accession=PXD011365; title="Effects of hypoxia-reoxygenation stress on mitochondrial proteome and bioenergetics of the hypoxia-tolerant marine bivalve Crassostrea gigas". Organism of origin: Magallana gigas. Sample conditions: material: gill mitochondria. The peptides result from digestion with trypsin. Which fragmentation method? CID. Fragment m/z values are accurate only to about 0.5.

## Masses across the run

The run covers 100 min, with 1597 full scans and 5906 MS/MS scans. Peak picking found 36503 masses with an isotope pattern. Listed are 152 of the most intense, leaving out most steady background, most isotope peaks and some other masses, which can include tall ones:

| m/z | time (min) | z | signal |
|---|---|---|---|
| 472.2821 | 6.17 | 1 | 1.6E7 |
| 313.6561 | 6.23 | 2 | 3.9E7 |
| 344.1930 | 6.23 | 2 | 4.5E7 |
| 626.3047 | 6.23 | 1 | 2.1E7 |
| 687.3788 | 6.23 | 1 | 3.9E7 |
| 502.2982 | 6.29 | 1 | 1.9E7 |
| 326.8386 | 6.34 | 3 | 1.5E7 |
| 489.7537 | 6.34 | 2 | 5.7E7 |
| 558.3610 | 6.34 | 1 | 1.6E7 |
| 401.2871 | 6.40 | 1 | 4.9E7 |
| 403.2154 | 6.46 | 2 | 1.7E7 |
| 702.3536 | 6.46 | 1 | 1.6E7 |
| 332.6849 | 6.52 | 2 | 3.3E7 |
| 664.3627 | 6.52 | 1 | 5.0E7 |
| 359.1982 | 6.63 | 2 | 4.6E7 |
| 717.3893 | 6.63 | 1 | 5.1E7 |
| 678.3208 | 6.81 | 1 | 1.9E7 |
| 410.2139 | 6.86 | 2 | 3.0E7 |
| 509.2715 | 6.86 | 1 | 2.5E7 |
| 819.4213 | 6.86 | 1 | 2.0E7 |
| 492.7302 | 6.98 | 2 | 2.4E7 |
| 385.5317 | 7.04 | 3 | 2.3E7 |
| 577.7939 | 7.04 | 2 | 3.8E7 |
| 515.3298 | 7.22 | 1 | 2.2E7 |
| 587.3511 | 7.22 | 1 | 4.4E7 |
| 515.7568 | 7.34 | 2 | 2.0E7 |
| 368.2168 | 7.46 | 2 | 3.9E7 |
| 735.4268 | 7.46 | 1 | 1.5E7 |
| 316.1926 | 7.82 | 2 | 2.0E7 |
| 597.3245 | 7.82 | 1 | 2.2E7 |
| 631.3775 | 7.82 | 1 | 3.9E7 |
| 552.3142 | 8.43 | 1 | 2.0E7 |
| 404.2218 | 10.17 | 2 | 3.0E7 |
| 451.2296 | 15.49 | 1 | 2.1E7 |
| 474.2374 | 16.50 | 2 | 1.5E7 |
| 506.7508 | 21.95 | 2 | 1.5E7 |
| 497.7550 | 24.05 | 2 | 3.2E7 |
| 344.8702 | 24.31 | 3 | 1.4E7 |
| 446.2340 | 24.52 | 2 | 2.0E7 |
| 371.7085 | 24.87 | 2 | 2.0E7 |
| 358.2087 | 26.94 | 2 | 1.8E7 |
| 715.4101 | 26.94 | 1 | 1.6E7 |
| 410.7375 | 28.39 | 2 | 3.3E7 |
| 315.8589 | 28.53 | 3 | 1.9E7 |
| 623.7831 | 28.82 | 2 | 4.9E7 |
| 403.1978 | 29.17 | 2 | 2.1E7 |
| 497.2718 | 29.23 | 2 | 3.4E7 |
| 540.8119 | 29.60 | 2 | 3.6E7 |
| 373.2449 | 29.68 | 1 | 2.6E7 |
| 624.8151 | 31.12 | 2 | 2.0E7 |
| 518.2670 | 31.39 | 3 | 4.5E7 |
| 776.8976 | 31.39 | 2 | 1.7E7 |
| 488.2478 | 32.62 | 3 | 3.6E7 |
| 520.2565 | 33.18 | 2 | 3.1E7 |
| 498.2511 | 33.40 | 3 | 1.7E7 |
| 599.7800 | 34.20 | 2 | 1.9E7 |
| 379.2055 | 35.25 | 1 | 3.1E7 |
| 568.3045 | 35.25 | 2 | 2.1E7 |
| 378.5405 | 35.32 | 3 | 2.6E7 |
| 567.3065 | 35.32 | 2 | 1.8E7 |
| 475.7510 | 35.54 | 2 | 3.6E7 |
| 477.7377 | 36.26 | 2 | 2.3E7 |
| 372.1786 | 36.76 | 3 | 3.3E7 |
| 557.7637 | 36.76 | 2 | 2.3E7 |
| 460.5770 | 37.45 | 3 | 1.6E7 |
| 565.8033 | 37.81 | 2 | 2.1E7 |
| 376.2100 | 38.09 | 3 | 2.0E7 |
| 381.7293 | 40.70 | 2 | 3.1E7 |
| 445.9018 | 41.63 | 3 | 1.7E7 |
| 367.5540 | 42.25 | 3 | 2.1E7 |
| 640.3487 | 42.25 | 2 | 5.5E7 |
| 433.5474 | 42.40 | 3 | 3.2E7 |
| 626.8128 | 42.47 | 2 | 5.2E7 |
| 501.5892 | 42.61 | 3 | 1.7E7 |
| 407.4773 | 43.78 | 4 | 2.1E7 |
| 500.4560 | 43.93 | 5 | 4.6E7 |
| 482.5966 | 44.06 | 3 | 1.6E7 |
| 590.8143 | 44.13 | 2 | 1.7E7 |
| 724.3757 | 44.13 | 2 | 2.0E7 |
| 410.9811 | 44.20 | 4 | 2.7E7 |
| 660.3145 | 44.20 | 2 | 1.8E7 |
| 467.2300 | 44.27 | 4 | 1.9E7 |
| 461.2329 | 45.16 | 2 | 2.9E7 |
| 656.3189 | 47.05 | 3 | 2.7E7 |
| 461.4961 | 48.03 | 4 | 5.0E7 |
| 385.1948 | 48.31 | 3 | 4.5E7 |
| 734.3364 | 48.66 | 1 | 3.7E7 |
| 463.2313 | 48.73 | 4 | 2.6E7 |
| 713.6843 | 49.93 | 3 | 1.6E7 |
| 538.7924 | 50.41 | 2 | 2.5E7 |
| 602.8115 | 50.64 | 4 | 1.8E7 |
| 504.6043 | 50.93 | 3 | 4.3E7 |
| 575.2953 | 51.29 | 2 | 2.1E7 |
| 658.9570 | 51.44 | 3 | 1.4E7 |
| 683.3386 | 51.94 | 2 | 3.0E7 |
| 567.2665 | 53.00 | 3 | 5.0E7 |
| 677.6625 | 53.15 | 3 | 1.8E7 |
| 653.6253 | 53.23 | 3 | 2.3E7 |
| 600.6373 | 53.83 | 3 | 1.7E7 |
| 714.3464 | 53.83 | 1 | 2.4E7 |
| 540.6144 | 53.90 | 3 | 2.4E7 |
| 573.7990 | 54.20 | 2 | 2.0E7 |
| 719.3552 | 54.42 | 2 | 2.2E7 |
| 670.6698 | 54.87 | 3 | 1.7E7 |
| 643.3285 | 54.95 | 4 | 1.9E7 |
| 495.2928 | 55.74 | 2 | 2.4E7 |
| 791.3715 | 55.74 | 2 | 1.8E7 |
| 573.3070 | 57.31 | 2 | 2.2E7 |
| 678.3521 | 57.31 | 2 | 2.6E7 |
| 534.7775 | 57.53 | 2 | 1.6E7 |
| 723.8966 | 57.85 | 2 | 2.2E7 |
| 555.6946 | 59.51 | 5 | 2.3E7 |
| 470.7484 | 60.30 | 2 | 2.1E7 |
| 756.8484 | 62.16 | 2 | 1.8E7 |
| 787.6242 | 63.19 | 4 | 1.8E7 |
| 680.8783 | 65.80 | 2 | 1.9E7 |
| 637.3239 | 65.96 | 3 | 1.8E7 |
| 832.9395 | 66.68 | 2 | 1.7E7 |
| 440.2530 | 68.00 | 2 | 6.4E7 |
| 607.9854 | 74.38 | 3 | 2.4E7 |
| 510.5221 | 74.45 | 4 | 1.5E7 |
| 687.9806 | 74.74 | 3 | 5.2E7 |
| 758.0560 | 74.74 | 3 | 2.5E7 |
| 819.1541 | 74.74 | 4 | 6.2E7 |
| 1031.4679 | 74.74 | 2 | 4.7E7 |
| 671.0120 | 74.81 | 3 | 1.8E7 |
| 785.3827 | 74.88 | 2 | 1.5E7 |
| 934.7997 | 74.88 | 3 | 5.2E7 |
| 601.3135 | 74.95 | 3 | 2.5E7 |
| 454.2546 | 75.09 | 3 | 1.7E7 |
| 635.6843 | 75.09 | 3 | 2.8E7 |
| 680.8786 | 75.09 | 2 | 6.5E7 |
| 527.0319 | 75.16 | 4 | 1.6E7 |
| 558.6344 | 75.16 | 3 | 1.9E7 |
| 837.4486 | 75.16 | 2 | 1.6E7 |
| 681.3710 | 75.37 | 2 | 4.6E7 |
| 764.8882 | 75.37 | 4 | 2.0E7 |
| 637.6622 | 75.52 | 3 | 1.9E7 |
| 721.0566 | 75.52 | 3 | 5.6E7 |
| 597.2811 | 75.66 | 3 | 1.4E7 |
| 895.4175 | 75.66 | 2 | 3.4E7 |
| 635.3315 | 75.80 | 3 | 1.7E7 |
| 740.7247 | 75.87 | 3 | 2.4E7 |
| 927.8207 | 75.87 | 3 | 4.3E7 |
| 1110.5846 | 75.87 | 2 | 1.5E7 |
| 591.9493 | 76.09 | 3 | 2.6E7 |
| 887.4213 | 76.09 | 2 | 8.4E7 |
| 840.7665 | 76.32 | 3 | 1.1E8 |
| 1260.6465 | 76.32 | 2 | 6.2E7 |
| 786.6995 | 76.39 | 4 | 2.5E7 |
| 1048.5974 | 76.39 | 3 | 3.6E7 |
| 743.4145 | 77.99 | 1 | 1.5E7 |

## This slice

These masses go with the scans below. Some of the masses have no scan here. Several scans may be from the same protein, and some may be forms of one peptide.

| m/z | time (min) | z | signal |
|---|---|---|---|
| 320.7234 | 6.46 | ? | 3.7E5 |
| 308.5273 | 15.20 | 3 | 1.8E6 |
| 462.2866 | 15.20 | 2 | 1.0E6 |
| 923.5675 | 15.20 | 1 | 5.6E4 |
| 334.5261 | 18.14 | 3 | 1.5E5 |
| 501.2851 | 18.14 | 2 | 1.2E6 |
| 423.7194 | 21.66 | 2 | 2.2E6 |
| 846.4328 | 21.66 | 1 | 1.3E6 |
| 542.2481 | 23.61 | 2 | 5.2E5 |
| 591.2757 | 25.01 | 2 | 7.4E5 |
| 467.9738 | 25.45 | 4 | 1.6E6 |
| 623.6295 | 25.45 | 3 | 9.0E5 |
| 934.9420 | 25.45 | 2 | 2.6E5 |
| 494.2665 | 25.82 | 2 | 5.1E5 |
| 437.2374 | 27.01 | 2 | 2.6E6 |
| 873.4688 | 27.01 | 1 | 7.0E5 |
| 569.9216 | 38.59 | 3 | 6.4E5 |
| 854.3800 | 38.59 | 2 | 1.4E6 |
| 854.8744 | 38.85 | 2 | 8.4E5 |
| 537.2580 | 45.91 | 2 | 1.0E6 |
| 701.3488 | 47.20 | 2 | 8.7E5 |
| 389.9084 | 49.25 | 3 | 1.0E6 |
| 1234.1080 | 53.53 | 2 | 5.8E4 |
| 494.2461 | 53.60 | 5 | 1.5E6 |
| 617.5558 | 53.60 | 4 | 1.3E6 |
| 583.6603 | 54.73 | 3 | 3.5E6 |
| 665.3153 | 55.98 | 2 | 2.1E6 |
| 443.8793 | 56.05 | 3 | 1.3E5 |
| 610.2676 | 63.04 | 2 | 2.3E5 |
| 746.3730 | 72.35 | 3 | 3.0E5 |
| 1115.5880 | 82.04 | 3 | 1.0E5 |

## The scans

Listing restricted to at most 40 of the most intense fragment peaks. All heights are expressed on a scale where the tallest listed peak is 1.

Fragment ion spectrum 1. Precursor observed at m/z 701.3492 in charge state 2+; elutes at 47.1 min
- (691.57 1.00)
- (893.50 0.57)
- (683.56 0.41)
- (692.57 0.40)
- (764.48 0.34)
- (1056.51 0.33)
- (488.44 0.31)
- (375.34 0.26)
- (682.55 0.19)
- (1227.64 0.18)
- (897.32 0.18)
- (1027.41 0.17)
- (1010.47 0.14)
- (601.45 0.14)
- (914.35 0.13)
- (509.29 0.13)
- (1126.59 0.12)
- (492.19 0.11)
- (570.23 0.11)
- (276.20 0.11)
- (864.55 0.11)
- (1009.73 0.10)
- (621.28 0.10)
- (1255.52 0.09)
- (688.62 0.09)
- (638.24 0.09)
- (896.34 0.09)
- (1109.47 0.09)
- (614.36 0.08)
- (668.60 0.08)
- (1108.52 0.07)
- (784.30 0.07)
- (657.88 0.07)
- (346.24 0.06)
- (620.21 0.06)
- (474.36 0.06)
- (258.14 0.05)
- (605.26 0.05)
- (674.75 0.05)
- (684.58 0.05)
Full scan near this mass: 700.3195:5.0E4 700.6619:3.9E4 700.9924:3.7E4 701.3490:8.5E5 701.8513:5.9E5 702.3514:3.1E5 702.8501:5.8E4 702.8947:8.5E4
Candidates, best first:
1. SSGNYEYIIVEK (very high, 99%)
Labelled peaks:
- (691.57 1.00) ?
- (893.50 0.57) y7
- (683.56 0.41) ?
- (692.57 0.40) ?
- (764.48 0.34) y6
- (1056.51 0.33) y8
- (488.44 0.31) y4
- (375.34 0.26) y3
- (682.55 0.19) ?
- (1227.64 0.18) y10
- (897.32 0.18) b8-NH3
- (1027.41 0.17) b9
- (1010.47 0.14) b9-NH3
- (601.45 0.14) y5
- (914.35 0.13) b8
- (509.29 0.13) b5
- (1126.59 0.12) b10
- (492.19 0.11) b5-NH3
- (570.23 0.11) ?
- (276.20 0.11) y2
- (864.55 0.11) ?
- (1009.73 0.10) ?
- (621.28 0.10) b6-NH3
- (1255.52 0.09) b11
- (688.62 0.09) ?
- (638.24 0.09) b6
- (896.34 0.09) b8-H2O
- (1109.47 0.09) b10-NH3
- (614.36 0.08) y10++
- (668.60 0.08) ?
- (1108.52 0.07) b10-H2O
- (784.30 0.07) b7-NH3
- (657.88 0.07) y11++
- (346.24 0.06) b4
- (620.21 0.06) b6-H2O
- (474.36 0.06) ?
- (258.14 0.05) y2-H2O
- (605.26 0.05) y10-H2O++
- (674.75 0.05) ?
- (684.58 0.05) ?

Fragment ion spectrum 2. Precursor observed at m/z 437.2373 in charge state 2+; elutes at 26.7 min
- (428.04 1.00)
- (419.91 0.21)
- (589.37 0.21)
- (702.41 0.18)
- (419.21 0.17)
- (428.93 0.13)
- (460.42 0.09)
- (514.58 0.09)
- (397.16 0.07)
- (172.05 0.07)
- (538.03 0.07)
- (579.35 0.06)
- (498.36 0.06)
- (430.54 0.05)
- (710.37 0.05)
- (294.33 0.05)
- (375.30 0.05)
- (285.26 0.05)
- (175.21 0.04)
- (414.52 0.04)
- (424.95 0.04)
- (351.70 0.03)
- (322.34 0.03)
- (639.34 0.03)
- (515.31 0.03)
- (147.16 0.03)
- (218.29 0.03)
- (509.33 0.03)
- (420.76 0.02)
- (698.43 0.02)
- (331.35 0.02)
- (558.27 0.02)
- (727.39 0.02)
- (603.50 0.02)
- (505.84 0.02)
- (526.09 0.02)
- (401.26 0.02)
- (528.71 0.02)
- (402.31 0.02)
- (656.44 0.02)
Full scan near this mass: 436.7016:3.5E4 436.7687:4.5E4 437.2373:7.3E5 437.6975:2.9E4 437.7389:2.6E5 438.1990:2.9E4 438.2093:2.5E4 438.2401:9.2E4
Candidates, best first:
1. GNLEEIAK (very high, 99%)
Labelled peaks:
- (428.04 1.00) p-H2O++
- (419.91 0.21) ?
- (589.37 0.21) y5
- (702.41 0.18) y6
- (419.21 0.17) ?
- (428.93 0.13) ?
- (460.42 0.09) y4
- (514.58 0.09) ?
- (397.16 0.07) b4-NH3
- (172.05 0.07) b2
- (538.03 0.07) ?
- (579.35 0.06) ?
- (498.36 0.06) ?
- (430.54 0.05) ?
- (710.37 0.05) b7-NH3
- (294.33 0.05) ?
- (375.30 0.05) ?
- (285.26 0.05) b3
- (175.21 0.04) ?
- (414.52 0.04) ?
- (424.95 0.04) ?
- (351.70 0.03) ?
- (322.34 0.03) ?
- (639.34 0.03) b6-NH3
- (515.31 0.03) a5
- (147.16 0.03) y1
- (218.29 0.03) y2
- (509.33 0.03) ?
- (420.76 0.02) ?
- (698.43 0.02) ?
- (331.35 0.02) y3
- (558.27 0.02) ?
- (727.39 0.02) b7
- (603.50 0.02) ?
- (505.84 0.02) ?
- (526.09 0.02) ?
- (401.26 0.02) ?
- (528.71 0.02) ?
- (402.31 0.02) ?
- (656.44 0.02) b6

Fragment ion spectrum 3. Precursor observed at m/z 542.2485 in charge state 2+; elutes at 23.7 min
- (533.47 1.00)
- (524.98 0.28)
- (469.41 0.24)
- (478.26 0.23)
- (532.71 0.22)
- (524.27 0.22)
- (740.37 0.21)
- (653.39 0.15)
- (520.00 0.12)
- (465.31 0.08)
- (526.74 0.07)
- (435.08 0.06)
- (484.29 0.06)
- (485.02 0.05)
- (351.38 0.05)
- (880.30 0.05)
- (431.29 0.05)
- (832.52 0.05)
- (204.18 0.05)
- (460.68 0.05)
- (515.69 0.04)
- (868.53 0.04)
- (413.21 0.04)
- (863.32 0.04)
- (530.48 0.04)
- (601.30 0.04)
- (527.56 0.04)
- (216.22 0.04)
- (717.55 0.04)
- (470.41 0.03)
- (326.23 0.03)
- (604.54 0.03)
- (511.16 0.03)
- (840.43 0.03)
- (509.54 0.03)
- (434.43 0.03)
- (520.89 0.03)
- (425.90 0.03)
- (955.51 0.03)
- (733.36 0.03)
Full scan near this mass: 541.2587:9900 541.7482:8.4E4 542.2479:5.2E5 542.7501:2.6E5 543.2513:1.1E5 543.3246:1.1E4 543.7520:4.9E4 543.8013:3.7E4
Candidates, best first:
1. GASQSGMNFGK (very high, 99%)
Labelled peaks:
- (533.47 1.00) p-H2O++
- (524.98 0.28) ?
- (469.41 0.24) y9-H2O++
- (478.26 0.23) y9++
- (532.71 0.22) ?
- (524.27 0.22) ?
- (740.37 0.21) y7
- (653.39 0.15) y6
- (520.00 0.12) ?
- (465.31 0.08) y4
- (526.74 0.07) ?
- (435.08 0.06) ?
- (484.29 0.06) ?
- (485.02 0.05) ?
- (351.38 0.05) y3
- (880.30 0.05) b9
- (431.29 0.05) b5
- (832.52 0.05) ?
- (204.18 0.05) y2
- (460.68 0.05) ?
- (515.69 0.04) ?
- (868.53 0.04) y8
- (413.21 0.04) b5-H2O
- (863.32 0.04) b9-NH3
- (530.48 0.04) ?
- (601.30 0.04) b7-H2O
- (527.56 0.04) ?
- (216.22 0.04) b3
- (717.55 0.04) ?
- (470.41 0.03) ?
- (326.23 0.03) b4-H2O
- (604.54 0.03) ?
- (511.16 0.03) ?
- (840.43 0.03) ?
- (509.54 0.03) ?
- (434.43 0.03) ?
- (520.89 0.03) ?
- (425.90 0.03) ?
- (955.51 0.03) y9
- (733.36 0.03) b8

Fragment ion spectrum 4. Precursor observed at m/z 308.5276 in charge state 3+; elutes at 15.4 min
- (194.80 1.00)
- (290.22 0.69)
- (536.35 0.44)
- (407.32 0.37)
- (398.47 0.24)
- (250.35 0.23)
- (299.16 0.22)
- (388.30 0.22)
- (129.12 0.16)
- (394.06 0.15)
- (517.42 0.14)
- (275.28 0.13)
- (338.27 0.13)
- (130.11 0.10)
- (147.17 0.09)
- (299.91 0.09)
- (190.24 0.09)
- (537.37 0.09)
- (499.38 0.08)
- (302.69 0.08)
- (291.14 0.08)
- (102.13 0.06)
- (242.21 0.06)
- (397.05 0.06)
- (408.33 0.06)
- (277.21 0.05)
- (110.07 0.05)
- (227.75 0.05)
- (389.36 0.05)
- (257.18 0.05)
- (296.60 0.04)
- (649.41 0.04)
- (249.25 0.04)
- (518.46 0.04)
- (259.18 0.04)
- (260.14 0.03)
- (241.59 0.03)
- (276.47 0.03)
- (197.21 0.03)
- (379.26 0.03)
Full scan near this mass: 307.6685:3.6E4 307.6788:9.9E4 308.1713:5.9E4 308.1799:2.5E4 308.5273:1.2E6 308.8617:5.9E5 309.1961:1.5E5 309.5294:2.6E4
Candidates, best first:
1. HGLVEIKK (very high, 99%)
Labelled peaks:
- (194.80 1.00) y3++
- (290.22 0.69) b3-H2O
- (536.35 0.44) b5
- (407.32 0.37) b4
- (398.47 0.24) ?
- (250.35 0.23) y4-H2O++
- (299.16 0.22) ?
- (388.30 0.22) y3
- (129.12 0.16) y1-H2O
- (394.06 0.15) y7++
- (517.42 0.14) y4
- (275.28 0.13) y2
- (338.27 0.13) ?
- (130.11 0.10) ?
- (147.17 0.09) y1
- (299.91 0.09) ?
- (190.24 0.09) ?
- (537.37 0.09) b5 isotope
- (499.38 0.08) y4-H2O
- (302.69 0.08) ?
- (291.14 0.08) ?
- (102.13 0.06) ?
- (242.21 0.06) ?
- (397.05 0.06) ?
- (408.33 0.06) b4 isotope
- (277.21 0.05) ?
- (110.07 0.05) ?
- (227.75 0.05) ?
- (389.36 0.05) ?
- (257.18 0.05) ?
- (296.60 0.04) ?
- (649.41 0.04) b6
- (249.25 0.04) ?
- (518.46 0.04) y4 isotope
- (259.18 0.04) y4++
- (260.14 0.03) ?
- (241.59 0.03) ?
- (276.47 0.03) ?
- (197.21 0.03) ?
- (379.26 0.03) ?

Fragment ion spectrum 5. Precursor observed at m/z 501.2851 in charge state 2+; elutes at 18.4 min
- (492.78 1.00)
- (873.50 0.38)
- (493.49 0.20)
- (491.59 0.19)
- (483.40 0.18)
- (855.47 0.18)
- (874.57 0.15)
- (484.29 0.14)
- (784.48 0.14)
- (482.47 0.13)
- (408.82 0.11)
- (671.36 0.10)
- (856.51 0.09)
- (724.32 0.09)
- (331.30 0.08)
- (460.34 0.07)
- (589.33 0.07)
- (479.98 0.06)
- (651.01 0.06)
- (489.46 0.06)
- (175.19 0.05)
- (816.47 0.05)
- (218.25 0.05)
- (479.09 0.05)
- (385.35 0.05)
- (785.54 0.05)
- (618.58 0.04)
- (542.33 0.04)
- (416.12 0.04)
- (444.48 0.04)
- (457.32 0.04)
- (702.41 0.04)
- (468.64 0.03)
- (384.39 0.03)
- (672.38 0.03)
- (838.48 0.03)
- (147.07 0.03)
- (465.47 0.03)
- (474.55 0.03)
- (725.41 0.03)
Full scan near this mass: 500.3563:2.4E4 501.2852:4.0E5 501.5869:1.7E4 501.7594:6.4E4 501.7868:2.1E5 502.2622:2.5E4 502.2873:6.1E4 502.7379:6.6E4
Compared with scan 2, the neutral mass is about 128.10 Da heavier. Recurring here: scan 2's y1, y2, y3, y4, y5 and y6. Moved by the same mass: that scan's b6 to 784.48 (b7 here), b7 to 855.47 (b8 here).
Candidates, best first:
1. KGNLEEIAK (very high, 99%)
Labelled peaks:
- (492.78 1.00) p-H2O++
- (873.50 0.38) y8
- (493.49 0.20) ?
- (491.59 0.19) ?
- (483.40 0.18) ?
- (855.47 0.18) b8
- (874.57 0.15) y8 isotope
- (484.29 0.14) ?
- (784.48 0.14) b7
- (482.47 0.13) ?
- (408.82 0.11) y7++
- (671.36 0.10) b6
- (856.51 0.09) ?
- (724.32 0.09) ?
- (331.30 0.08) y3
- (460.34 0.07) y4
- (589.33 0.07) y5
- (479.98 0.06) ?
- (651.01 0.06) ?
- (489.46 0.06) ?
- (175.19 0.05) ?
- (816.47 0.05) y7
- (218.25 0.05) y2
- (479.09 0.05) ?
- (385.35 0.05) a4
- (785.54 0.05) b7 isotope
- (618.58 0.04) ?
- (542.33 0.04) b5
- (416.12 0.04) ?
- (444.48 0.04) ?
- (457.32 0.04) ?
- (702.41 0.04) y6
- (468.64 0.03) ?
- (384.39 0.03) ?
- (672.38 0.03) b6 isotope
- (838.48 0.03) b8-NH3
- (147.07 0.03) y1
- (465.47 0.03) ?
- (474.55 0.03) ?
- (725.41 0.03) ?

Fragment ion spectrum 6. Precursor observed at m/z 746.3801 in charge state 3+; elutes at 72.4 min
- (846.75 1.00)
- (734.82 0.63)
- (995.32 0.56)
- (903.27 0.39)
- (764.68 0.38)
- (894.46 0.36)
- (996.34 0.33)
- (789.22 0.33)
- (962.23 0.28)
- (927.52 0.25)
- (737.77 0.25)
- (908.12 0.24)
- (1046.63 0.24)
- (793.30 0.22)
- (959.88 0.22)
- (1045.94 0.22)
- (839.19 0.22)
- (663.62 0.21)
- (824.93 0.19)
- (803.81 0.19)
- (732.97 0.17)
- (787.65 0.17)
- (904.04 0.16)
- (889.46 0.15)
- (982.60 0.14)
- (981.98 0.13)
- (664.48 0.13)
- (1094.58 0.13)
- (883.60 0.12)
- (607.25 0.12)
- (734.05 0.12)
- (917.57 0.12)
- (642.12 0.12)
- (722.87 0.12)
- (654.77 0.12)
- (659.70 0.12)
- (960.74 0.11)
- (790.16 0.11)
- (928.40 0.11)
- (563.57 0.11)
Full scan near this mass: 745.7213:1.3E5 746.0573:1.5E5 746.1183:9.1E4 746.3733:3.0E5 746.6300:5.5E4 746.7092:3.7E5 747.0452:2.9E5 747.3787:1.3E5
Candidates, best first:
1. QMDKNLDGQLSLTEFIEGAK (high, 90%)
Labelled peaks:
- (846.75 1.00) ?
- (734.82 0.63) ?
- (995.32 0.56) ?
- (903.27 0.39) ?
- (764.68 0.38) ?
- (894.46 0.36) y8
- (996.34 0.33) ?
- (789.22 0.33) ?
- (962.23 0.28) ?
- (927.52 0.25) ?
- (737.77 0.25) ?
- (908.12 0.24) ?
- (1046.63 0.24) ?
- (793.30 0.22) y7
- (959.88 0.22) ?
- (1045.94 0.22) b19++ or y19-H2O++
- (839.19 0.22) ?
- (663.62 0.21) ?
- (824.93 0.19) ?
- (803.81 0.19) ?
- (732.97 0.17) ?
- (787.65 0.17) b14++
- (904.04 0.16) ?
- (889.46 0.15) ?
- (982.60 0.14) ?
- (981.98 0.13) b17++
- (664.48 0.13) ?
- (1094.58 0.13) y10
- (883.60 0.12) ?
- (607.25 0.12) ?
- (734.05 0.12) ?
- (917.57 0.12) b16++
- (642.12 0.12) ?
- (722.87 0.12) b13++
- (654.77 0.12) ?
- (659.70 0.12) ?
- (960.74 0.11) ?
- (790.16 0.11) ?
- (928.40 0.11) ?
- (563.57 0.11) ?

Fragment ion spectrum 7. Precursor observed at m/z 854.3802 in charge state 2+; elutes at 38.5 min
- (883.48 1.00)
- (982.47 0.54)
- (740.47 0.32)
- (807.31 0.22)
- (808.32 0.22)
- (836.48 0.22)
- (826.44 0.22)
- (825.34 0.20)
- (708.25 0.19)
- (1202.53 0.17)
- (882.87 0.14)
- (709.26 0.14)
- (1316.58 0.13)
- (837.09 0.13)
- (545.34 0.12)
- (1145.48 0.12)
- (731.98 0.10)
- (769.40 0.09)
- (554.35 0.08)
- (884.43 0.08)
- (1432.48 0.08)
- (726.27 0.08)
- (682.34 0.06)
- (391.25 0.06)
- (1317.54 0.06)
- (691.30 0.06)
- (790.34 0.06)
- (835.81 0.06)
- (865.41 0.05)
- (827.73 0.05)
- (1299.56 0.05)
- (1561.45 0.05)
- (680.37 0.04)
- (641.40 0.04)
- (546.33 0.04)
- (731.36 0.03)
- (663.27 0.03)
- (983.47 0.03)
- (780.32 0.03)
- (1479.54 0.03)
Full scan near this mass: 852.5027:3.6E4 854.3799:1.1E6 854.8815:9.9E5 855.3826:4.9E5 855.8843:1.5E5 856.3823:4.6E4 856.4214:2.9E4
Candidates, best first:
1. EVYNGYVGGSQYDEK (very high, 99%)
Labelled peaks:
- (883.48 1.00) y8
- (982.47 0.54) y9
- (740.47 0.32) y13++
- (807.31 0.22) b7-H2O
- (808.32 0.22) b7-NH3 or y7-H2O
- (836.48 0.22) ?
- (826.44 0.22) y7
- (825.34 0.20) b7
- (708.25 0.19) b6-H2O
- (1202.53 0.17) y11
- (882.87 0.14) ?
- (709.26 0.14) ?
- (1316.58 0.13) y12
- (837.09 0.13) ?
- (545.34 0.12) b5-H2O
- (1145.48 0.12) y10
- (731.98 0.10) ?
- (769.40 0.09) y6
- (554.35 0.08) y4
- (884.43 0.08) y8 isotope
- (1432.48 0.08) b13
- (726.27 0.08) b6
- (682.34 0.06) y5
- (391.25 0.06) y3
- (1317.54 0.06) ?
- (691.30 0.06) ?
- (790.34 0.06) ?
- (835.81 0.06) ?
- (865.41 0.05) ?
- (827.73 0.05) ?
- (1299.56 0.05) ?
- (1561.45 0.05) ?
- (680.37 0.04) ?
- (641.40 0.04) ?
- (546.33 0.04) ?
- (731.36 0.03) y13-H2O++
- (663.27 0.03) ?
- (983.47 0.03) y9 isotope
- (780.32 0.03) ?
- (1479.54 0.03) y13

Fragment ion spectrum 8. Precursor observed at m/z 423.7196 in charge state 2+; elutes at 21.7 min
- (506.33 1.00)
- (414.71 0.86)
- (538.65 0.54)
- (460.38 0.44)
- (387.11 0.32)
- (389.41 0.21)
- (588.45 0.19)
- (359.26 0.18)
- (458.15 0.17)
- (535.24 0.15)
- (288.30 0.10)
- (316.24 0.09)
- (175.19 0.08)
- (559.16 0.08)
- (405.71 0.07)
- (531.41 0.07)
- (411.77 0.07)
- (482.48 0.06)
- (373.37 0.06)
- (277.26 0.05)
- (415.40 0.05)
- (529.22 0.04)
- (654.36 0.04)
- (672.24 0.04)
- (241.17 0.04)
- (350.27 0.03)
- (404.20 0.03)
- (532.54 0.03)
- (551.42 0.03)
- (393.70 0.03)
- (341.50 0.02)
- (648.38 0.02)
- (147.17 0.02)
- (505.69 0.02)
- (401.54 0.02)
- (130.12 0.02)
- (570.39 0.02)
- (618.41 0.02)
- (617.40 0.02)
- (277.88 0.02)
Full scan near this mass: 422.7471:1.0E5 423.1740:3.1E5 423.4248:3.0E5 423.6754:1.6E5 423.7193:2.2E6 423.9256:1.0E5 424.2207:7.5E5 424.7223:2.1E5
Candidates, best first:
1. [Acetyl]-SEGAATIR (very high, 99%)
Labelled peaks:
- (506.33 1.00) ?
- (414.71 0.86) p-H2O++
- (538.65 0.54) ?
- (460.38 0.44) y4
- (387.11 0.32) b4
- (389.41 0.21) y3
- (588.45 0.19) y6
- (359.26 0.18) y7++ or a4
- (458.15 0.17) b5
- (535.24 0.15) ?
- (288.30 0.10) y2
- (316.24 0.09) b3
- (175.19 0.08) y1
- (559.16 0.08) b6
- (405.71 0.07) ?
- (531.41 0.07) ?
- (411.77 0.07) ?
- (482.48 0.06) ?
- (373.37 0.06) ?
- (277.26 0.05) ?
- (415.40 0.05) ?
- (529.22 0.04) ?
- (654.36 0.04) b7-H2O
- (672.24 0.04) b7
- (241.17 0.04) b2-H2O
- (350.27 0.03) ?
- (404.20 0.03) ?
- (532.54 0.03) ?
- (551.42 0.03) ?
- (393.70 0.03) ?
- (341.50 0.02) ?
- (648.38 0.02) ?
- (147.17 0.02) ?
- (505.69 0.02) ?
- (401.54 0.02) ?
- (130.12 0.02) b1
- (570.39 0.02) y6-H2O
- (618.41 0.02) ?
- (617.40 0.02) ?
- (277.88 0.02) ?

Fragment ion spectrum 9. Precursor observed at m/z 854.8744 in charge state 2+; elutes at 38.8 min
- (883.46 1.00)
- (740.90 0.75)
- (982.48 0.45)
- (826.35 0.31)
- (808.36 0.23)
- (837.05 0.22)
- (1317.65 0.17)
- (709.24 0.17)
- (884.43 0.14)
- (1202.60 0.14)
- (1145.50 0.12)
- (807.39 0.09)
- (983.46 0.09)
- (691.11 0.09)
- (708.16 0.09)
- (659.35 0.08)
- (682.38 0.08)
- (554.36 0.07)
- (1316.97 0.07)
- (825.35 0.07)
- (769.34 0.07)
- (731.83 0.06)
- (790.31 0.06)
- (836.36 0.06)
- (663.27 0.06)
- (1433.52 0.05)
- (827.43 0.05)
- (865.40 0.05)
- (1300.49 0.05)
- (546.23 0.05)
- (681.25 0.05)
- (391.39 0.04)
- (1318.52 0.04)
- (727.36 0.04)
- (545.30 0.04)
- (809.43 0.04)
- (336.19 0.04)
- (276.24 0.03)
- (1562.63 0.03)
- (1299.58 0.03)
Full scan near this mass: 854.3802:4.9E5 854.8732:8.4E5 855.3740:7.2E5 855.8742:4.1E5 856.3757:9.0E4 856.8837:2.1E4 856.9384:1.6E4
Against scan 7, the neutral mass is about 0.99 Da heavier. The peaks in common include scan 7's y5, y6, y7, y8, y9, y10, y11 and y13++.
Candidates, best first:
1. EVYN[Deamidated]GYVGGSQYDEK (high, 95%)
Labelled peaks:
- (883.46 1.00) y8
- (740.90 0.75) y13++
- (982.48 0.45) y9
- (826.35 0.31) y7
- (808.36 0.23) b7-H2O or y7-H2O
- (837.05 0.22) ?
- (1317.65 0.17) y12
- (709.24 0.17) b6-H2O
- (884.43 0.14) y8 isotope
- (1202.60 0.14) y11
- (1145.50 0.12) y10
- (807.39 0.09) ?
- (983.46 0.09) y9 isotope
- (691.11 0.09) ?
- (708.16 0.09) ?
- (659.35 0.08) y12++
- (682.38 0.08) y5
- (554.36 0.07) y4
- (1316.97 0.07) ?
- (825.35 0.07) ?
- (769.34 0.07) y6
- (731.83 0.06) y13-H2O++
- (790.31 0.06) y14++
- (836.36 0.06) ?
- (663.27 0.06) ?
- (1433.52 0.05) b13
- (827.43 0.05) y7 isotope
- (865.40 0.05) ?
- (1300.49 0.05) ?
- (546.23 0.05) b5-H2O
- (681.25 0.05) ?
- (391.39 0.04) y3
- (1318.52 0.04) ?
- (727.36 0.04) b6
- (545.30 0.04) ?
- (809.43 0.04) ?
- (336.19 0.04) ?
- (276.24 0.03) y2
- (1562.63 0.03) ?
- (1299.58 0.03) y12-H2O

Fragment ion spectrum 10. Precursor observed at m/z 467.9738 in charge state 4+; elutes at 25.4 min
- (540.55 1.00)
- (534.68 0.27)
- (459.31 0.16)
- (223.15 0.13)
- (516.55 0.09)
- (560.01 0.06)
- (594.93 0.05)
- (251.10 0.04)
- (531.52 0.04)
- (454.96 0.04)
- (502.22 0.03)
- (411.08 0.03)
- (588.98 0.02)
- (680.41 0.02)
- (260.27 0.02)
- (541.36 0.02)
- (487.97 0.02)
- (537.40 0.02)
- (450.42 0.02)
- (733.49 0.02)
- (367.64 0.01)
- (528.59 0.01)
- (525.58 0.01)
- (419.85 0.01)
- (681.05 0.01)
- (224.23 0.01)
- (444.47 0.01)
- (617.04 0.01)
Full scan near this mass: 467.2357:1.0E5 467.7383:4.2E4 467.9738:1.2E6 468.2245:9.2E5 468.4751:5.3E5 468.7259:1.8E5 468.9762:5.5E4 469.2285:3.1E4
Candidates, best first:
1. SYDRDNSGSIDRNELK (very high, 99%)
Labelled peaks:
- (540.55 1.00) y14+++
- (534.68 0.27) y14-H2O+++ or y14-NH3+++
- (459.31 0.16) ?
- (223.15 0.13) a2
- (516.55 0.09) y9++
- (560.01 0.06) y10++
- (594.93 0.05) y15+++
- (251.10 0.04) b2
- (531.52 0.04) ?
- (454.96 0.04) ?
- (502.22 0.03) y13+++
- (411.08 0.03) ?
- (588.98 0.02) ?
- (680.41 0.02) ?
- (260.27 0.02) y2
- (541.36 0.02) ?
- (487.97 0.02) ?
- (537.40 0.02) ?
- (450.42 0.02) ?
- (733.49 0.02) ?
- (367.64 0.01) ?
- (528.59 0.01) ?
- (525.58 0.01) ?
- (419.85 0.01) ?
- (681.05 0.01) ?
- (224.23 0.01) ?
- (444.47 0.01) ?
- (617.04 0.01) ?

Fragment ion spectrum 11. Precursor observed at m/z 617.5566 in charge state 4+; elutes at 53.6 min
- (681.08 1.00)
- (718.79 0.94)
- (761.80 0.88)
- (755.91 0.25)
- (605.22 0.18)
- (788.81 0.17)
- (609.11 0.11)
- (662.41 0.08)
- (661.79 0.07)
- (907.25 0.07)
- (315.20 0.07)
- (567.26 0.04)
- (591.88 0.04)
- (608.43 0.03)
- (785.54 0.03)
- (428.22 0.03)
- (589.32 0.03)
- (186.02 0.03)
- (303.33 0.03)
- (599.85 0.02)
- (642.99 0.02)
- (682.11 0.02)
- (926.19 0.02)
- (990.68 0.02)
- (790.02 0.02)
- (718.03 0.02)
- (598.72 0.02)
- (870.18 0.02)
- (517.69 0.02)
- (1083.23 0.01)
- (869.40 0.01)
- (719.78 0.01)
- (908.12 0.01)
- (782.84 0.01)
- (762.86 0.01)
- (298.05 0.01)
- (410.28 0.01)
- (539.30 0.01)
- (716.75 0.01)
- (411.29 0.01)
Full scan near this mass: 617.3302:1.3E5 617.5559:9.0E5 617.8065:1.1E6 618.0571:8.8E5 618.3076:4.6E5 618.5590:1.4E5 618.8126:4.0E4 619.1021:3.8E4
Candidates, best first:
1. NAELGGIPHYEHDENLFLDKR (very high, 98%)
Labelled peaks:
- (681.08 1.00) y17+++
- (718.79 0.94) y18+++
- (761.80 0.88) y19+++
- (755.91 0.25) ?
- (605.22 0.18) y14+++
- (788.81 0.17) ?
- (609.11 0.11) ?
- (662.41 0.08) ?
- (661.79 0.07) y16+++
- (907.25 0.07) y14++
- (315.20 0.07) b3
- (567.26 0.04) ?
- (591.88 0.04) ?
- (608.43 0.03) ?
- (785.54 0.03) ?
- (428.22 0.03) b4
- (589.32 0.03) ?
- (186.02 0.03) b2
- (303.33 0.03) y2
- (599.85 0.02) ?
- (642.99 0.02) y15+++
- (682.11 0.02) ?
- (926.19 0.02) ?
- (990.68 0.02) ?
- (790.02 0.02) ?
- (718.03 0.02) ?
- (598.72 0.02) ?
- (870.18 0.02) ?
- (517.69 0.02) ?
- (1083.23 0.01) ?
- (869.40 0.01) ?
- (719.78 0.01) ?
- (908.12 0.01) ?
- (782.84 0.01) ?
- (762.86 0.01) ?
- (298.05 0.01) ?
- (410.28 0.01) ?
- (539.30 0.01) ?
- (716.75 0.01) ?
- (411.29 0.01) ?

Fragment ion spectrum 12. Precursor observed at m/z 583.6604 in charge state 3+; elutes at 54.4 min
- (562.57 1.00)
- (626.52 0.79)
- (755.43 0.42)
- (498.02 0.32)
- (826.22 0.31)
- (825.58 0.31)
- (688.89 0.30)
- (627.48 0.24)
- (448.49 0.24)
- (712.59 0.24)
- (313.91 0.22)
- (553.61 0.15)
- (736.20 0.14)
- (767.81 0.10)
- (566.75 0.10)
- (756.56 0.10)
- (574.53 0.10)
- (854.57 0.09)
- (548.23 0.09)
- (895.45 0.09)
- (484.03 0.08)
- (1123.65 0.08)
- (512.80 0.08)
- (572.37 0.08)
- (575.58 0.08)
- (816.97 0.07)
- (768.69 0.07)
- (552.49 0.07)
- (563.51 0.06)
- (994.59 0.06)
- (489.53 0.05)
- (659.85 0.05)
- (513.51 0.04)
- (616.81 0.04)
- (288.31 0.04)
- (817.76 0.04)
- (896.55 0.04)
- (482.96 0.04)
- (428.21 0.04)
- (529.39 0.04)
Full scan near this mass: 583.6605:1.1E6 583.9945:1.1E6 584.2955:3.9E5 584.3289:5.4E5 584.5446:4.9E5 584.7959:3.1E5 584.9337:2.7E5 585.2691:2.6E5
Candidates, best first: no confident match

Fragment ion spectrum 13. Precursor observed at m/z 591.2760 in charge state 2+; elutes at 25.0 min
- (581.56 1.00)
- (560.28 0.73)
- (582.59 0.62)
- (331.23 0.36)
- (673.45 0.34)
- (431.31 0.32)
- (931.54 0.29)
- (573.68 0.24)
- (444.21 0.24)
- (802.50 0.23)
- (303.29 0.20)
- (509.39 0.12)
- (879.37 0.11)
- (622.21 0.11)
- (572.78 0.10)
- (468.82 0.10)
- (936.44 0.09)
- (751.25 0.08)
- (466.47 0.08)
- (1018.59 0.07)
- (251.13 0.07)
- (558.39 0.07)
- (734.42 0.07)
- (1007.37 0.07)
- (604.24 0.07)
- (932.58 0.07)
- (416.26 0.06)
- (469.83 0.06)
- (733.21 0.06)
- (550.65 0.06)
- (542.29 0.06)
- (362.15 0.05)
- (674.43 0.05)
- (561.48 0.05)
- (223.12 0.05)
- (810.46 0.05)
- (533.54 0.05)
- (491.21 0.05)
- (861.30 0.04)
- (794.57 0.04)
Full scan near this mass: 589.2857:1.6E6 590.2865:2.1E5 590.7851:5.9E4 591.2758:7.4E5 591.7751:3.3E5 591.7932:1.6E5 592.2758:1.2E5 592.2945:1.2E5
Candidates, best first:
1. YSEELEQGAR (very high, 99%)
Labelled peaks:
- (581.56 1.00) ?
- (560.28 0.73) y5
- (582.59 0.62) ?
- (331.23 0.36) ?
- (673.45 0.34) y6
- (431.31 0.32) y4
- (931.54 0.29) y8
- (573.68 0.24) ?
- (444.21 0.24) ?
- (802.50 0.23) y7
- (303.29 0.20) y3
- (509.39 0.12) b4
- (879.37 0.11) b7
- (622.21 0.11) b5
- (572.78 0.10) ?
- (468.82 0.10) ?
- (936.44 0.09) b8
- (751.25 0.08) b6
- (466.47 0.08) y8++
- (1018.59 0.07) y9
- (251.13 0.07) b2
- (558.39 0.07) ?
- (734.42 0.07) ?
- (1007.37 0.07) b9
- (604.24 0.07) b5-H2O
- (932.58 0.07) y8 isotope
- (416.26 0.06) ?
- (469.83 0.06) ?
- (733.21 0.06) ?
- (550.65 0.06) ?
- (542.29 0.06) y5-H2O
- (362.15 0.05) b3-H2O
- (674.43 0.05) y6 isotope
- (561.48 0.05) y5 isotope
- (223.12 0.05) a2
- (810.46 0.05) ?
- (533.54 0.05) ?
- (491.21 0.05) b4-H2O
- (861.30 0.04) b7-H2O
- (794.57 0.04) ?

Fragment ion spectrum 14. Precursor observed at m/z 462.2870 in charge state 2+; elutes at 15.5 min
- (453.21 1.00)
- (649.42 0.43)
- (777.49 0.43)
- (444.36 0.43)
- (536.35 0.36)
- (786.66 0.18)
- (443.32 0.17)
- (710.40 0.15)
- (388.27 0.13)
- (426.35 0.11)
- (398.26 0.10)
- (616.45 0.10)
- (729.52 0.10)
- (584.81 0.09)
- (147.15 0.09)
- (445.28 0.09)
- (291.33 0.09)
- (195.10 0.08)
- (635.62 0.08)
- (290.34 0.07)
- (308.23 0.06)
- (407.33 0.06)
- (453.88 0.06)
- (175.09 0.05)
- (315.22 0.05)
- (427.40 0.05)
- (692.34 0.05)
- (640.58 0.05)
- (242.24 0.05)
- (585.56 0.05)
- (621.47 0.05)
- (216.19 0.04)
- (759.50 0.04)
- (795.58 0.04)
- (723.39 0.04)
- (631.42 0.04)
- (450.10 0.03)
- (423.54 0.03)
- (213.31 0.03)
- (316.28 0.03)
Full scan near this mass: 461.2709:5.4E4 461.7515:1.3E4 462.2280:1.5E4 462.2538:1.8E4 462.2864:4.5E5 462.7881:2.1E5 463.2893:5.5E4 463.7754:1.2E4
Same neutral mass as scan 4, in a different charge state and at about the same time. The peaks in common include scan 4's b4, b5, b6, y1 and y3.
Candidates, best first:
1. HGLVEIKK (very high, 99%)
Labelled peaks:
- (453.21 1.00) p-H2O++
- (649.42 0.43) b6
- (777.49 0.43) b7
- (444.36 0.43) ?
- (536.35 0.36) b5
- (786.66 0.18) y7
- (443.32 0.17) ?
- (710.40 0.15) ?
- (388.27 0.13) y3
- (426.35 0.11) ?
- (398.26 0.10) ?
- (616.45 0.10) y5
- (729.52 0.10) y6
- (584.81 0.09) ?
- (147.15 0.09) y1
- (445.28 0.09) ?
- (291.33 0.09) ?
- (195.10 0.08) b2
- (635.62 0.08) ?
- (290.34 0.07) b3-H2O
- (308.23 0.06) b3
- (407.33 0.06) b4
- (453.88 0.06) ?
- (175.09 0.05) ?
- (315.22 0.05) ?
- (427.40 0.05) ?
- (692.34 0.05) ?
- (640.58 0.05) ?
- (242.24 0.05) ?
- (585.56 0.05) ?
- (621.47 0.05) a6
- (216.19 0.04) ?
- (759.50 0.04) b7-H2O
- (795.58 0.04) ?
- (723.39 0.04) ?
- (631.42 0.04) b6-H2O
- (450.10 0.03) ?
- (423.54 0.03) ?
- (213.31 0.03) ?
- (316.28 0.03) ?

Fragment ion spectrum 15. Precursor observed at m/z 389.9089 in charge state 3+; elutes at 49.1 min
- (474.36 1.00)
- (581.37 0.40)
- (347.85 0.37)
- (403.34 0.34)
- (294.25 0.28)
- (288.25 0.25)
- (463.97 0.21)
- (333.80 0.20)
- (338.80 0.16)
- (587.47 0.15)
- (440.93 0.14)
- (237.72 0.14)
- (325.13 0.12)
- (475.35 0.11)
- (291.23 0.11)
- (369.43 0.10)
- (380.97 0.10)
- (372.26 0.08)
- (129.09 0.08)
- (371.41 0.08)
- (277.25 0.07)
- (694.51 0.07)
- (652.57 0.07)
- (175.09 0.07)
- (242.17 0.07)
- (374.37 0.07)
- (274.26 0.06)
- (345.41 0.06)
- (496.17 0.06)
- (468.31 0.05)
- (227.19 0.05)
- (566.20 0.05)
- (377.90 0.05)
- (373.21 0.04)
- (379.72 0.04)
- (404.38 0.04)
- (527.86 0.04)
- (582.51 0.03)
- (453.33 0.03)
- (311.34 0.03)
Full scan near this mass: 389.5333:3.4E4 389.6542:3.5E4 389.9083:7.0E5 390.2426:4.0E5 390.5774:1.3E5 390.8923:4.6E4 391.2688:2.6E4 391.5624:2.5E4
Candidates, best first:
1. LKPEILADLR (very high, 99%)
Labelled peaks:
- (474.36 1.00) y4
- (581.37 0.40) b5
- (347.85 0.37) b6++
- (403.34 0.34) y3
- (294.25 0.28) y5++
- (288.25 0.25) y2
- (463.97 0.21) y8++
- (333.80 0.20) ?
- (338.80 0.16) b6-H2O++
- (587.47 0.15) y5
- (440.93 0.14) b8++
- (237.72 0.14) y4++
- (325.13 0.12) ?
- (475.35 0.11) y4 isotope
- (291.23 0.11) b5++
- (369.43 0.10) ?
- (380.97 0.10) ?
- (372.26 0.08) ?
- (129.09 0.08) ?
- (371.41 0.08) ?
- (277.25 0.07) ?
- (694.51 0.07) b6
- (652.57 0.07) ?
- (175.09 0.07) y1
- (242.17 0.07) b2
- (374.37 0.07) ?
- (274.26 0.06) ?
- (345.41 0.06) ?
- (496.17 0.06) ?
- (468.31 0.05) b4
- (227.19 0.05) ?
- (566.20 0.05) ?
- (377.90 0.05) ?
- (373.21 0.04) ?
- (379.72 0.04) ?
- (404.38 0.04) y3 isotope
- (527.86 0.04) y9++
- (582.51 0.03) b5 isotope
- (453.33 0.03) ?
- (311.34 0.03) a3

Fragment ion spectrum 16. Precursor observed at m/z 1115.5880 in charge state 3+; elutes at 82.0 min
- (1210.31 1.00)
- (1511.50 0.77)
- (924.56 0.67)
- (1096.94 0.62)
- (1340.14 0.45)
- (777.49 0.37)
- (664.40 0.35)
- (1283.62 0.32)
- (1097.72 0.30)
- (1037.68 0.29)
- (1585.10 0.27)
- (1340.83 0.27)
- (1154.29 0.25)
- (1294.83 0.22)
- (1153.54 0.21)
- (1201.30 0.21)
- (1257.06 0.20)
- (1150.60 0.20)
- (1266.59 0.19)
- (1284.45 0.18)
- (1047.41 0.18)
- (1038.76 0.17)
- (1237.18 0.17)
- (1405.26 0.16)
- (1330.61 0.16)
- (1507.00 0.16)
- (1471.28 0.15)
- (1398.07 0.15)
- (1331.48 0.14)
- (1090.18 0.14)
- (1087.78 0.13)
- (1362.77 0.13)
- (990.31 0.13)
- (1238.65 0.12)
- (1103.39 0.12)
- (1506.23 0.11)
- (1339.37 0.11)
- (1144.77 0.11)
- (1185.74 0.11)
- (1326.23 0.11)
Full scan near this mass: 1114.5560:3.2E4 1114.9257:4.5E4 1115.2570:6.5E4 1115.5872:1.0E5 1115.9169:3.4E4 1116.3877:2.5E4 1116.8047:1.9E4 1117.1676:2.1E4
Candidates, best first: not identified

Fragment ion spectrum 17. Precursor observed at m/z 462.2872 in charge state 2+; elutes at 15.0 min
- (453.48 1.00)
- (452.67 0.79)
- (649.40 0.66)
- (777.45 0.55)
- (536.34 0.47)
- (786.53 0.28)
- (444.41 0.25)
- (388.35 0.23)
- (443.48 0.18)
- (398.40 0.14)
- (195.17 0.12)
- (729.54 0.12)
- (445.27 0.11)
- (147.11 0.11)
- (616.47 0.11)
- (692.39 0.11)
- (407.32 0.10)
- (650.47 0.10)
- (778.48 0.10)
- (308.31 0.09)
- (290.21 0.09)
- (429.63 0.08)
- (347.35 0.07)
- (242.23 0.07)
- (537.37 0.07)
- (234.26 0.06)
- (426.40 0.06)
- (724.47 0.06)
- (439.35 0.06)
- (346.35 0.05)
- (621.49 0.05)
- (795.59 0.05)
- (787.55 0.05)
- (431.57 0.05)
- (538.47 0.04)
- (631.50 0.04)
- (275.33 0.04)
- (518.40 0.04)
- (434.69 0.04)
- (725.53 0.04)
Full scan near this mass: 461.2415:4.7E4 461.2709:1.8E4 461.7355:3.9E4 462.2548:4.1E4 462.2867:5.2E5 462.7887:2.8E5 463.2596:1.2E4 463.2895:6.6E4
The same precursor as scan 14. Recurring here: that scan's b5, b6, b7, y1, y3, y5, y6 and y7.
Candidates, best first:
1. HGLVEIKK (very high, 99%)
Labelled peaks:
- (453.48 1.00) p-H2O++
- (452.67 0.79) ?
- (649.40 0.66) b6
- (777.45 0.55) b7
- (536.34 0.47) b5
- (786.53 0.28) y7
- (444.41 0.25) ?
- (388.35 0.23) y3
- (443.48 0.18) ?
- (398.40 0.14) ?
- (195.17 0.12) b2
- (729.54 0.12) y6
- (445.27 0.11) ?
- (147.11 0.11) y1
- (616.47 0.11) y5
- (692.39 0.11) ?
- (407.32 0.10) b4
- (650.47 0.10) b6 isotope
- (778.48 0.10) b7 isotope
- (308.31 0.09) b3
- (290.21 0.09) b3-H2O
- (429.63 0.08) ?
- (347.35 0.07) ?
- (242.23 0.07) ?
- (537.37 0.07) b5 isotope
- (234.26 0.06) ?
- (426.40 0.06) ?
- (724.47 0.06) ?
- (439.35 0.06) ?
- (346.35 0.05) ?
- (621.49 0.05) a6
- (795.59 0.05) ?
- (787.55 0.05) y7 isotope
- (431.57 0.05) ?
- (538.47 0.04) ?
- (631.50 0.04) b6-H2O
- (275.33 0.04) y2
- (518.40 0.04) b5-H2O
- (434.69 0.04) ?
- (725.53 0.04) ?

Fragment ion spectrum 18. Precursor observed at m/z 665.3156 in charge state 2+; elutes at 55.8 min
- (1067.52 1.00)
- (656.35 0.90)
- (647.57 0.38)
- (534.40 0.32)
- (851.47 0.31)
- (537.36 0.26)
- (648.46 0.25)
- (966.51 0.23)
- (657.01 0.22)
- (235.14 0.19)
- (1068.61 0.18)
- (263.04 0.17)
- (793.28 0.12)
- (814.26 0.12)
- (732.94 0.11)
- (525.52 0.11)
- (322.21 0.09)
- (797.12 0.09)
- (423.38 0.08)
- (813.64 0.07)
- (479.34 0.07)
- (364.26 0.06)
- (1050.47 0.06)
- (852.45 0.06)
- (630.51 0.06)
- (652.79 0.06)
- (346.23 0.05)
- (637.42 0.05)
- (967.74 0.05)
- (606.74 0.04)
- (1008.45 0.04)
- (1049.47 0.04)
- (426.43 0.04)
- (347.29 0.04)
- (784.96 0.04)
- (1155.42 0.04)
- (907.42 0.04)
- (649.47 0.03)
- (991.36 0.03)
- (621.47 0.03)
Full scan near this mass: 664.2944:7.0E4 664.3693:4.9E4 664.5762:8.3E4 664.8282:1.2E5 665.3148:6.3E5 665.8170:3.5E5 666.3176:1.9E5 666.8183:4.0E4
Candidates, best first:
1. YVTDWQNTFR (very high, 99%)
Labelled peaks:
- (1067.52 1.00) y8
- (656.35 0.90) p-H2O++
- (647.57 0.38) ?
- (534.40 0.32) y8++
- (851.47 0.31) y6
- (537.36 0.26) y4
- (648.46 0.25) ?
- (966.51 0.23) y7
- (657.01 0.22) ?
- (235.14 0.19) a2
- (1068.61 0.18) y8 isotope
- (263.04 0.17) b2
- (793.28 0.12) b6
- (814.26 0.12) ?
- (732.94 0.11) ?
- (525.52 0.11) y8-H2O++
- (322.21 0.09) y2
- (797.12 0.09) ?
- (423.38 0.08) y3
- (813.64 0.07) ?
- (479.34 0.07) b4
- (364.26 0.06) b3
- (1050.47 0.06) y8-NH3
- (852.45 0.06) y6 isotope
- (630.51 0.06) ?
- (652.79 0.06) ?
- (346.23 0.05) b3-H2O
- (637.42 0.05) a5
- (967.74 0.05) ?
- (606.74 0.04) ?
- (1008.45 0.04) b8
- (1049.47 0.04) y8-H2O
- (426.43 0.04) y6++
- (347.29 0.04) ?
- (784.96 0.04) ?
- (1155.42 0.04) b9
- (907.42 0.04) b7
- (649.47 0.03) ?
- (991.36 0.03) b8-NH3
- (621.47 0.03) ?

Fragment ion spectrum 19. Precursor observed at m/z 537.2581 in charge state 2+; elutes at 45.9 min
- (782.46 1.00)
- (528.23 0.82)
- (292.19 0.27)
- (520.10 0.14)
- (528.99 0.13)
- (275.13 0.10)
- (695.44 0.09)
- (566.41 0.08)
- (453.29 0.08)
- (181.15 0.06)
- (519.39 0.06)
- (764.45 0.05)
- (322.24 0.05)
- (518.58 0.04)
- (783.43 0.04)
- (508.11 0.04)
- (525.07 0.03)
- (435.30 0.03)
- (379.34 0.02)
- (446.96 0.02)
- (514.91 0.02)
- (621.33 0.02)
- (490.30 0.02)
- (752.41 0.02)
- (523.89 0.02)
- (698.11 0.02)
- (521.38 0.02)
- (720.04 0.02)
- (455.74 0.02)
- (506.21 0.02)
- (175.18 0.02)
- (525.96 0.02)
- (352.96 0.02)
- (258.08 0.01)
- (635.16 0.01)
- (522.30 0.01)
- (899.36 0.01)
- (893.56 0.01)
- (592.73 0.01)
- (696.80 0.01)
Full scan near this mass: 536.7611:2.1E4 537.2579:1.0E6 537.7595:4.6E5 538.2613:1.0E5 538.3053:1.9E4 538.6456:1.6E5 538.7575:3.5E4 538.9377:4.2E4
Candidates, best first:
1. YQSELMFR (very high, 99%)
Labelled peaks:
- (782.46 1.00) y6
- (528.23 0.82) p-H2O++
- (292.19 0.27) b2
- (520.10 0.14) ?
- (528.99 0.13) ?
- (275.13 0.10) b2-NH3
- (695.44 0.09) y5
- (566.41 0.08) y4
- (453.29 0.08) y3
- (181.15 0.06) ?
- (519.39 0.06) ?
- (764.45 0.05) y6-H2O
- (322.24 0.05) y2
- (518.58 0.04) ?
- (783.43 0.04) y6 isotope
- (508.11 0.04) ?
- (525.07 0.03) ?
- (435.30 0.03) y3-H2O
- (379.34 0.02) b3
- (446.96 0.02) y7-H2O++
- (514.91 0.02) ?
- (621.33 0.02) b5
- (490.30 0.02) b4-H2O
- (752.41 0.02) b6
- (523.89 0.02) ?
- (698.11 0.02) ?
- (521.38 0.02) ?
- (720.04 0.02) ?
- (455.74 0.02) ?
- (506.21 0.02) ?
- (175.18 0.02) y1
- (525.96 0.02) ?
- (352.96 0.02) ?
- (258.08 0.01) ?
- (635.16 0.01) ?
- (522.30 0.01) ?
- (899.36 0.01) ?
- (893.56 0.01) ?
- (592.73 0.01) ?
- (696.80 0.01) ?

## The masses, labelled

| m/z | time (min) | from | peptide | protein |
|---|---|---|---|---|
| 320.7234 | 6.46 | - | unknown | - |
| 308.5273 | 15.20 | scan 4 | HGLVEIKK | 40S ribosomal protein S24 (K1PUV4) |
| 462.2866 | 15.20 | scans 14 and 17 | HGLVEIKK | 40S ribosomal protein S24 (K1PUV4) |
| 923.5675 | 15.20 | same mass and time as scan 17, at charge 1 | HGLVEIKK | 40S ribosomal protein S24 (K1PUV4) |
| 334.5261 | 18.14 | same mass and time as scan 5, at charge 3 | KGNLEEIAK | rpl24 |
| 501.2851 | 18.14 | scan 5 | KGNLEEIAK | rpl24 |
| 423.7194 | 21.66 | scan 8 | [Acetyl]-SEGAATIR | 40S ribosomal protein S24 (K1PUV4) |
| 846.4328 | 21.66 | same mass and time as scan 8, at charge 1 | [Acetyl]-SEGAATIR | 40S ribosomal protein S24 (K1PUV4) |
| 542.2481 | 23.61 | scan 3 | GASQSGMNFGK | Transgelin (A0A8W8LHL5) |
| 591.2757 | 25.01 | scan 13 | YSEELEQGAR | Transgelin (A0A8W8LHL5) |
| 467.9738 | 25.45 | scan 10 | SYDRDNSGSIDRNELK | EF-hand domain-containing protein (A0A8W8MVB7) |
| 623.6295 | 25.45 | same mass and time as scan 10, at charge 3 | SYDRDNSGSIDRNELK | EF-hand domain-containing protein (A0A8W8MVB7) |
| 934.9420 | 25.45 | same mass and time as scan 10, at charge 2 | SYDRDNSGSIDRNELK | EF-hand domain-containing protein (A0A8W8MVB7) |
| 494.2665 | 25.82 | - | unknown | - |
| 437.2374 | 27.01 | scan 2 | GNLEEIAK | rpl24 |
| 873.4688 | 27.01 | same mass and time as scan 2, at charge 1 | GNLEEIAK | rpl24 |
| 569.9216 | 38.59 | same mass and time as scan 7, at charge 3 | EVYNGYVGGSQYDEK | Chitin-binding type-4 domain-containing protein (A0A8W8LWQ2) |
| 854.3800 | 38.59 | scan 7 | EVYNGYVGGSQYDEK | Chitin-binding type-4 domain-containing protein (A0A8W8LWQ2) |
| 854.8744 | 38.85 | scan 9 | EVYN[Deamidated]GYVGGSQYDEK | Chitin-binding type-4 domain-containing protein (A0A8W8LWQ2) |
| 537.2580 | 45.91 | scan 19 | YQSELMFR | Uncharacterized protein C5orf48-like protein (K1Q8J5) |
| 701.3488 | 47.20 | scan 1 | SSGNYEYIIVEK | Enoyl-CoA hydratase, mitochondrial (A0A8W8ICD2) |
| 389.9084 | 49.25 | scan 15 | LKPEILADLR | CAP-Gly domain-containing linker protein 3 (K1PC32) |
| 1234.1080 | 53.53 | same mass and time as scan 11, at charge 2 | NAELGGIPHYEHDENLFLDKR | Uncharacterized protein C5orf48-like protein (K1Q8J5) |
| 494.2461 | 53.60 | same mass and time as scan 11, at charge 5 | NAELGGIPHYEHDENLFLDKR | Uncharacterized protein C5orf48-like protein (K1Q8J5) |
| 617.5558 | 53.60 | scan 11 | NAELGGIPHYEHDENLFLDKR | Uncharacterized protein C5orf48-like protein (K1Q8J5) |
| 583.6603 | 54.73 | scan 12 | unknown | - |
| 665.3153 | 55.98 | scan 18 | YVTDWQNTFR | EF-hand domain-containing protein (A0A8W8MVB7) |
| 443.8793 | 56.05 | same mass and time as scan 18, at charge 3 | YVTDWQNTFR | EF-hand domain-containing protein (A0A8W8MVB7) |
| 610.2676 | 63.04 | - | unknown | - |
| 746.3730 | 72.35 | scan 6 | QMDKNLDGQLSLTEFIEGAK | CAP-Gly domain-containing linker protein 3 (K1PC32) |
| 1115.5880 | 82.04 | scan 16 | unknown | - |

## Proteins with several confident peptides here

- Scans 2 and 5: 2 peptides of Large ribosomal subunit protein eL24 (rpl24, Q70MN8, Magallana gigas). These scans cover residues 63-71 of its 158 residues.
- Scans 3 and 13: 2 peptides of Transgelin (A0A8W8LHL5, Magallana gigas). These scans cover residues 619-628 and 778-788 of its 794 residues.
- Scans 4, 8, 14 and 17: 2 peptides of 40S ribosomal protein S24 (CGI_10001493, K1PUV4, Magallana gigas). These scans cover residues 15-22 and 108-115 of its 185 residues.
- Scans 6 and 15: 2 peptides of CAP-Gly domain-containing linker protein 3 (CGI_10009977, K1PC32, Magallana gigas). These scans cover residues 8-17 and 155-174 of its 826 residues.
- Scans 10 and 18: 2 peptides of EF-hand domain-containing protein (A0A8W8MVB7, Magallana gigas). These scans cover residues 108-133 of its 209 residues.
- Scans 11 and 19: 2 peptides of Uncharacterized protein C5orf48-like protein (CGI_10014873, K1Q8J5, Magallana gigas). These scans cover residues 65-85 and 122-129 of its 138 residues.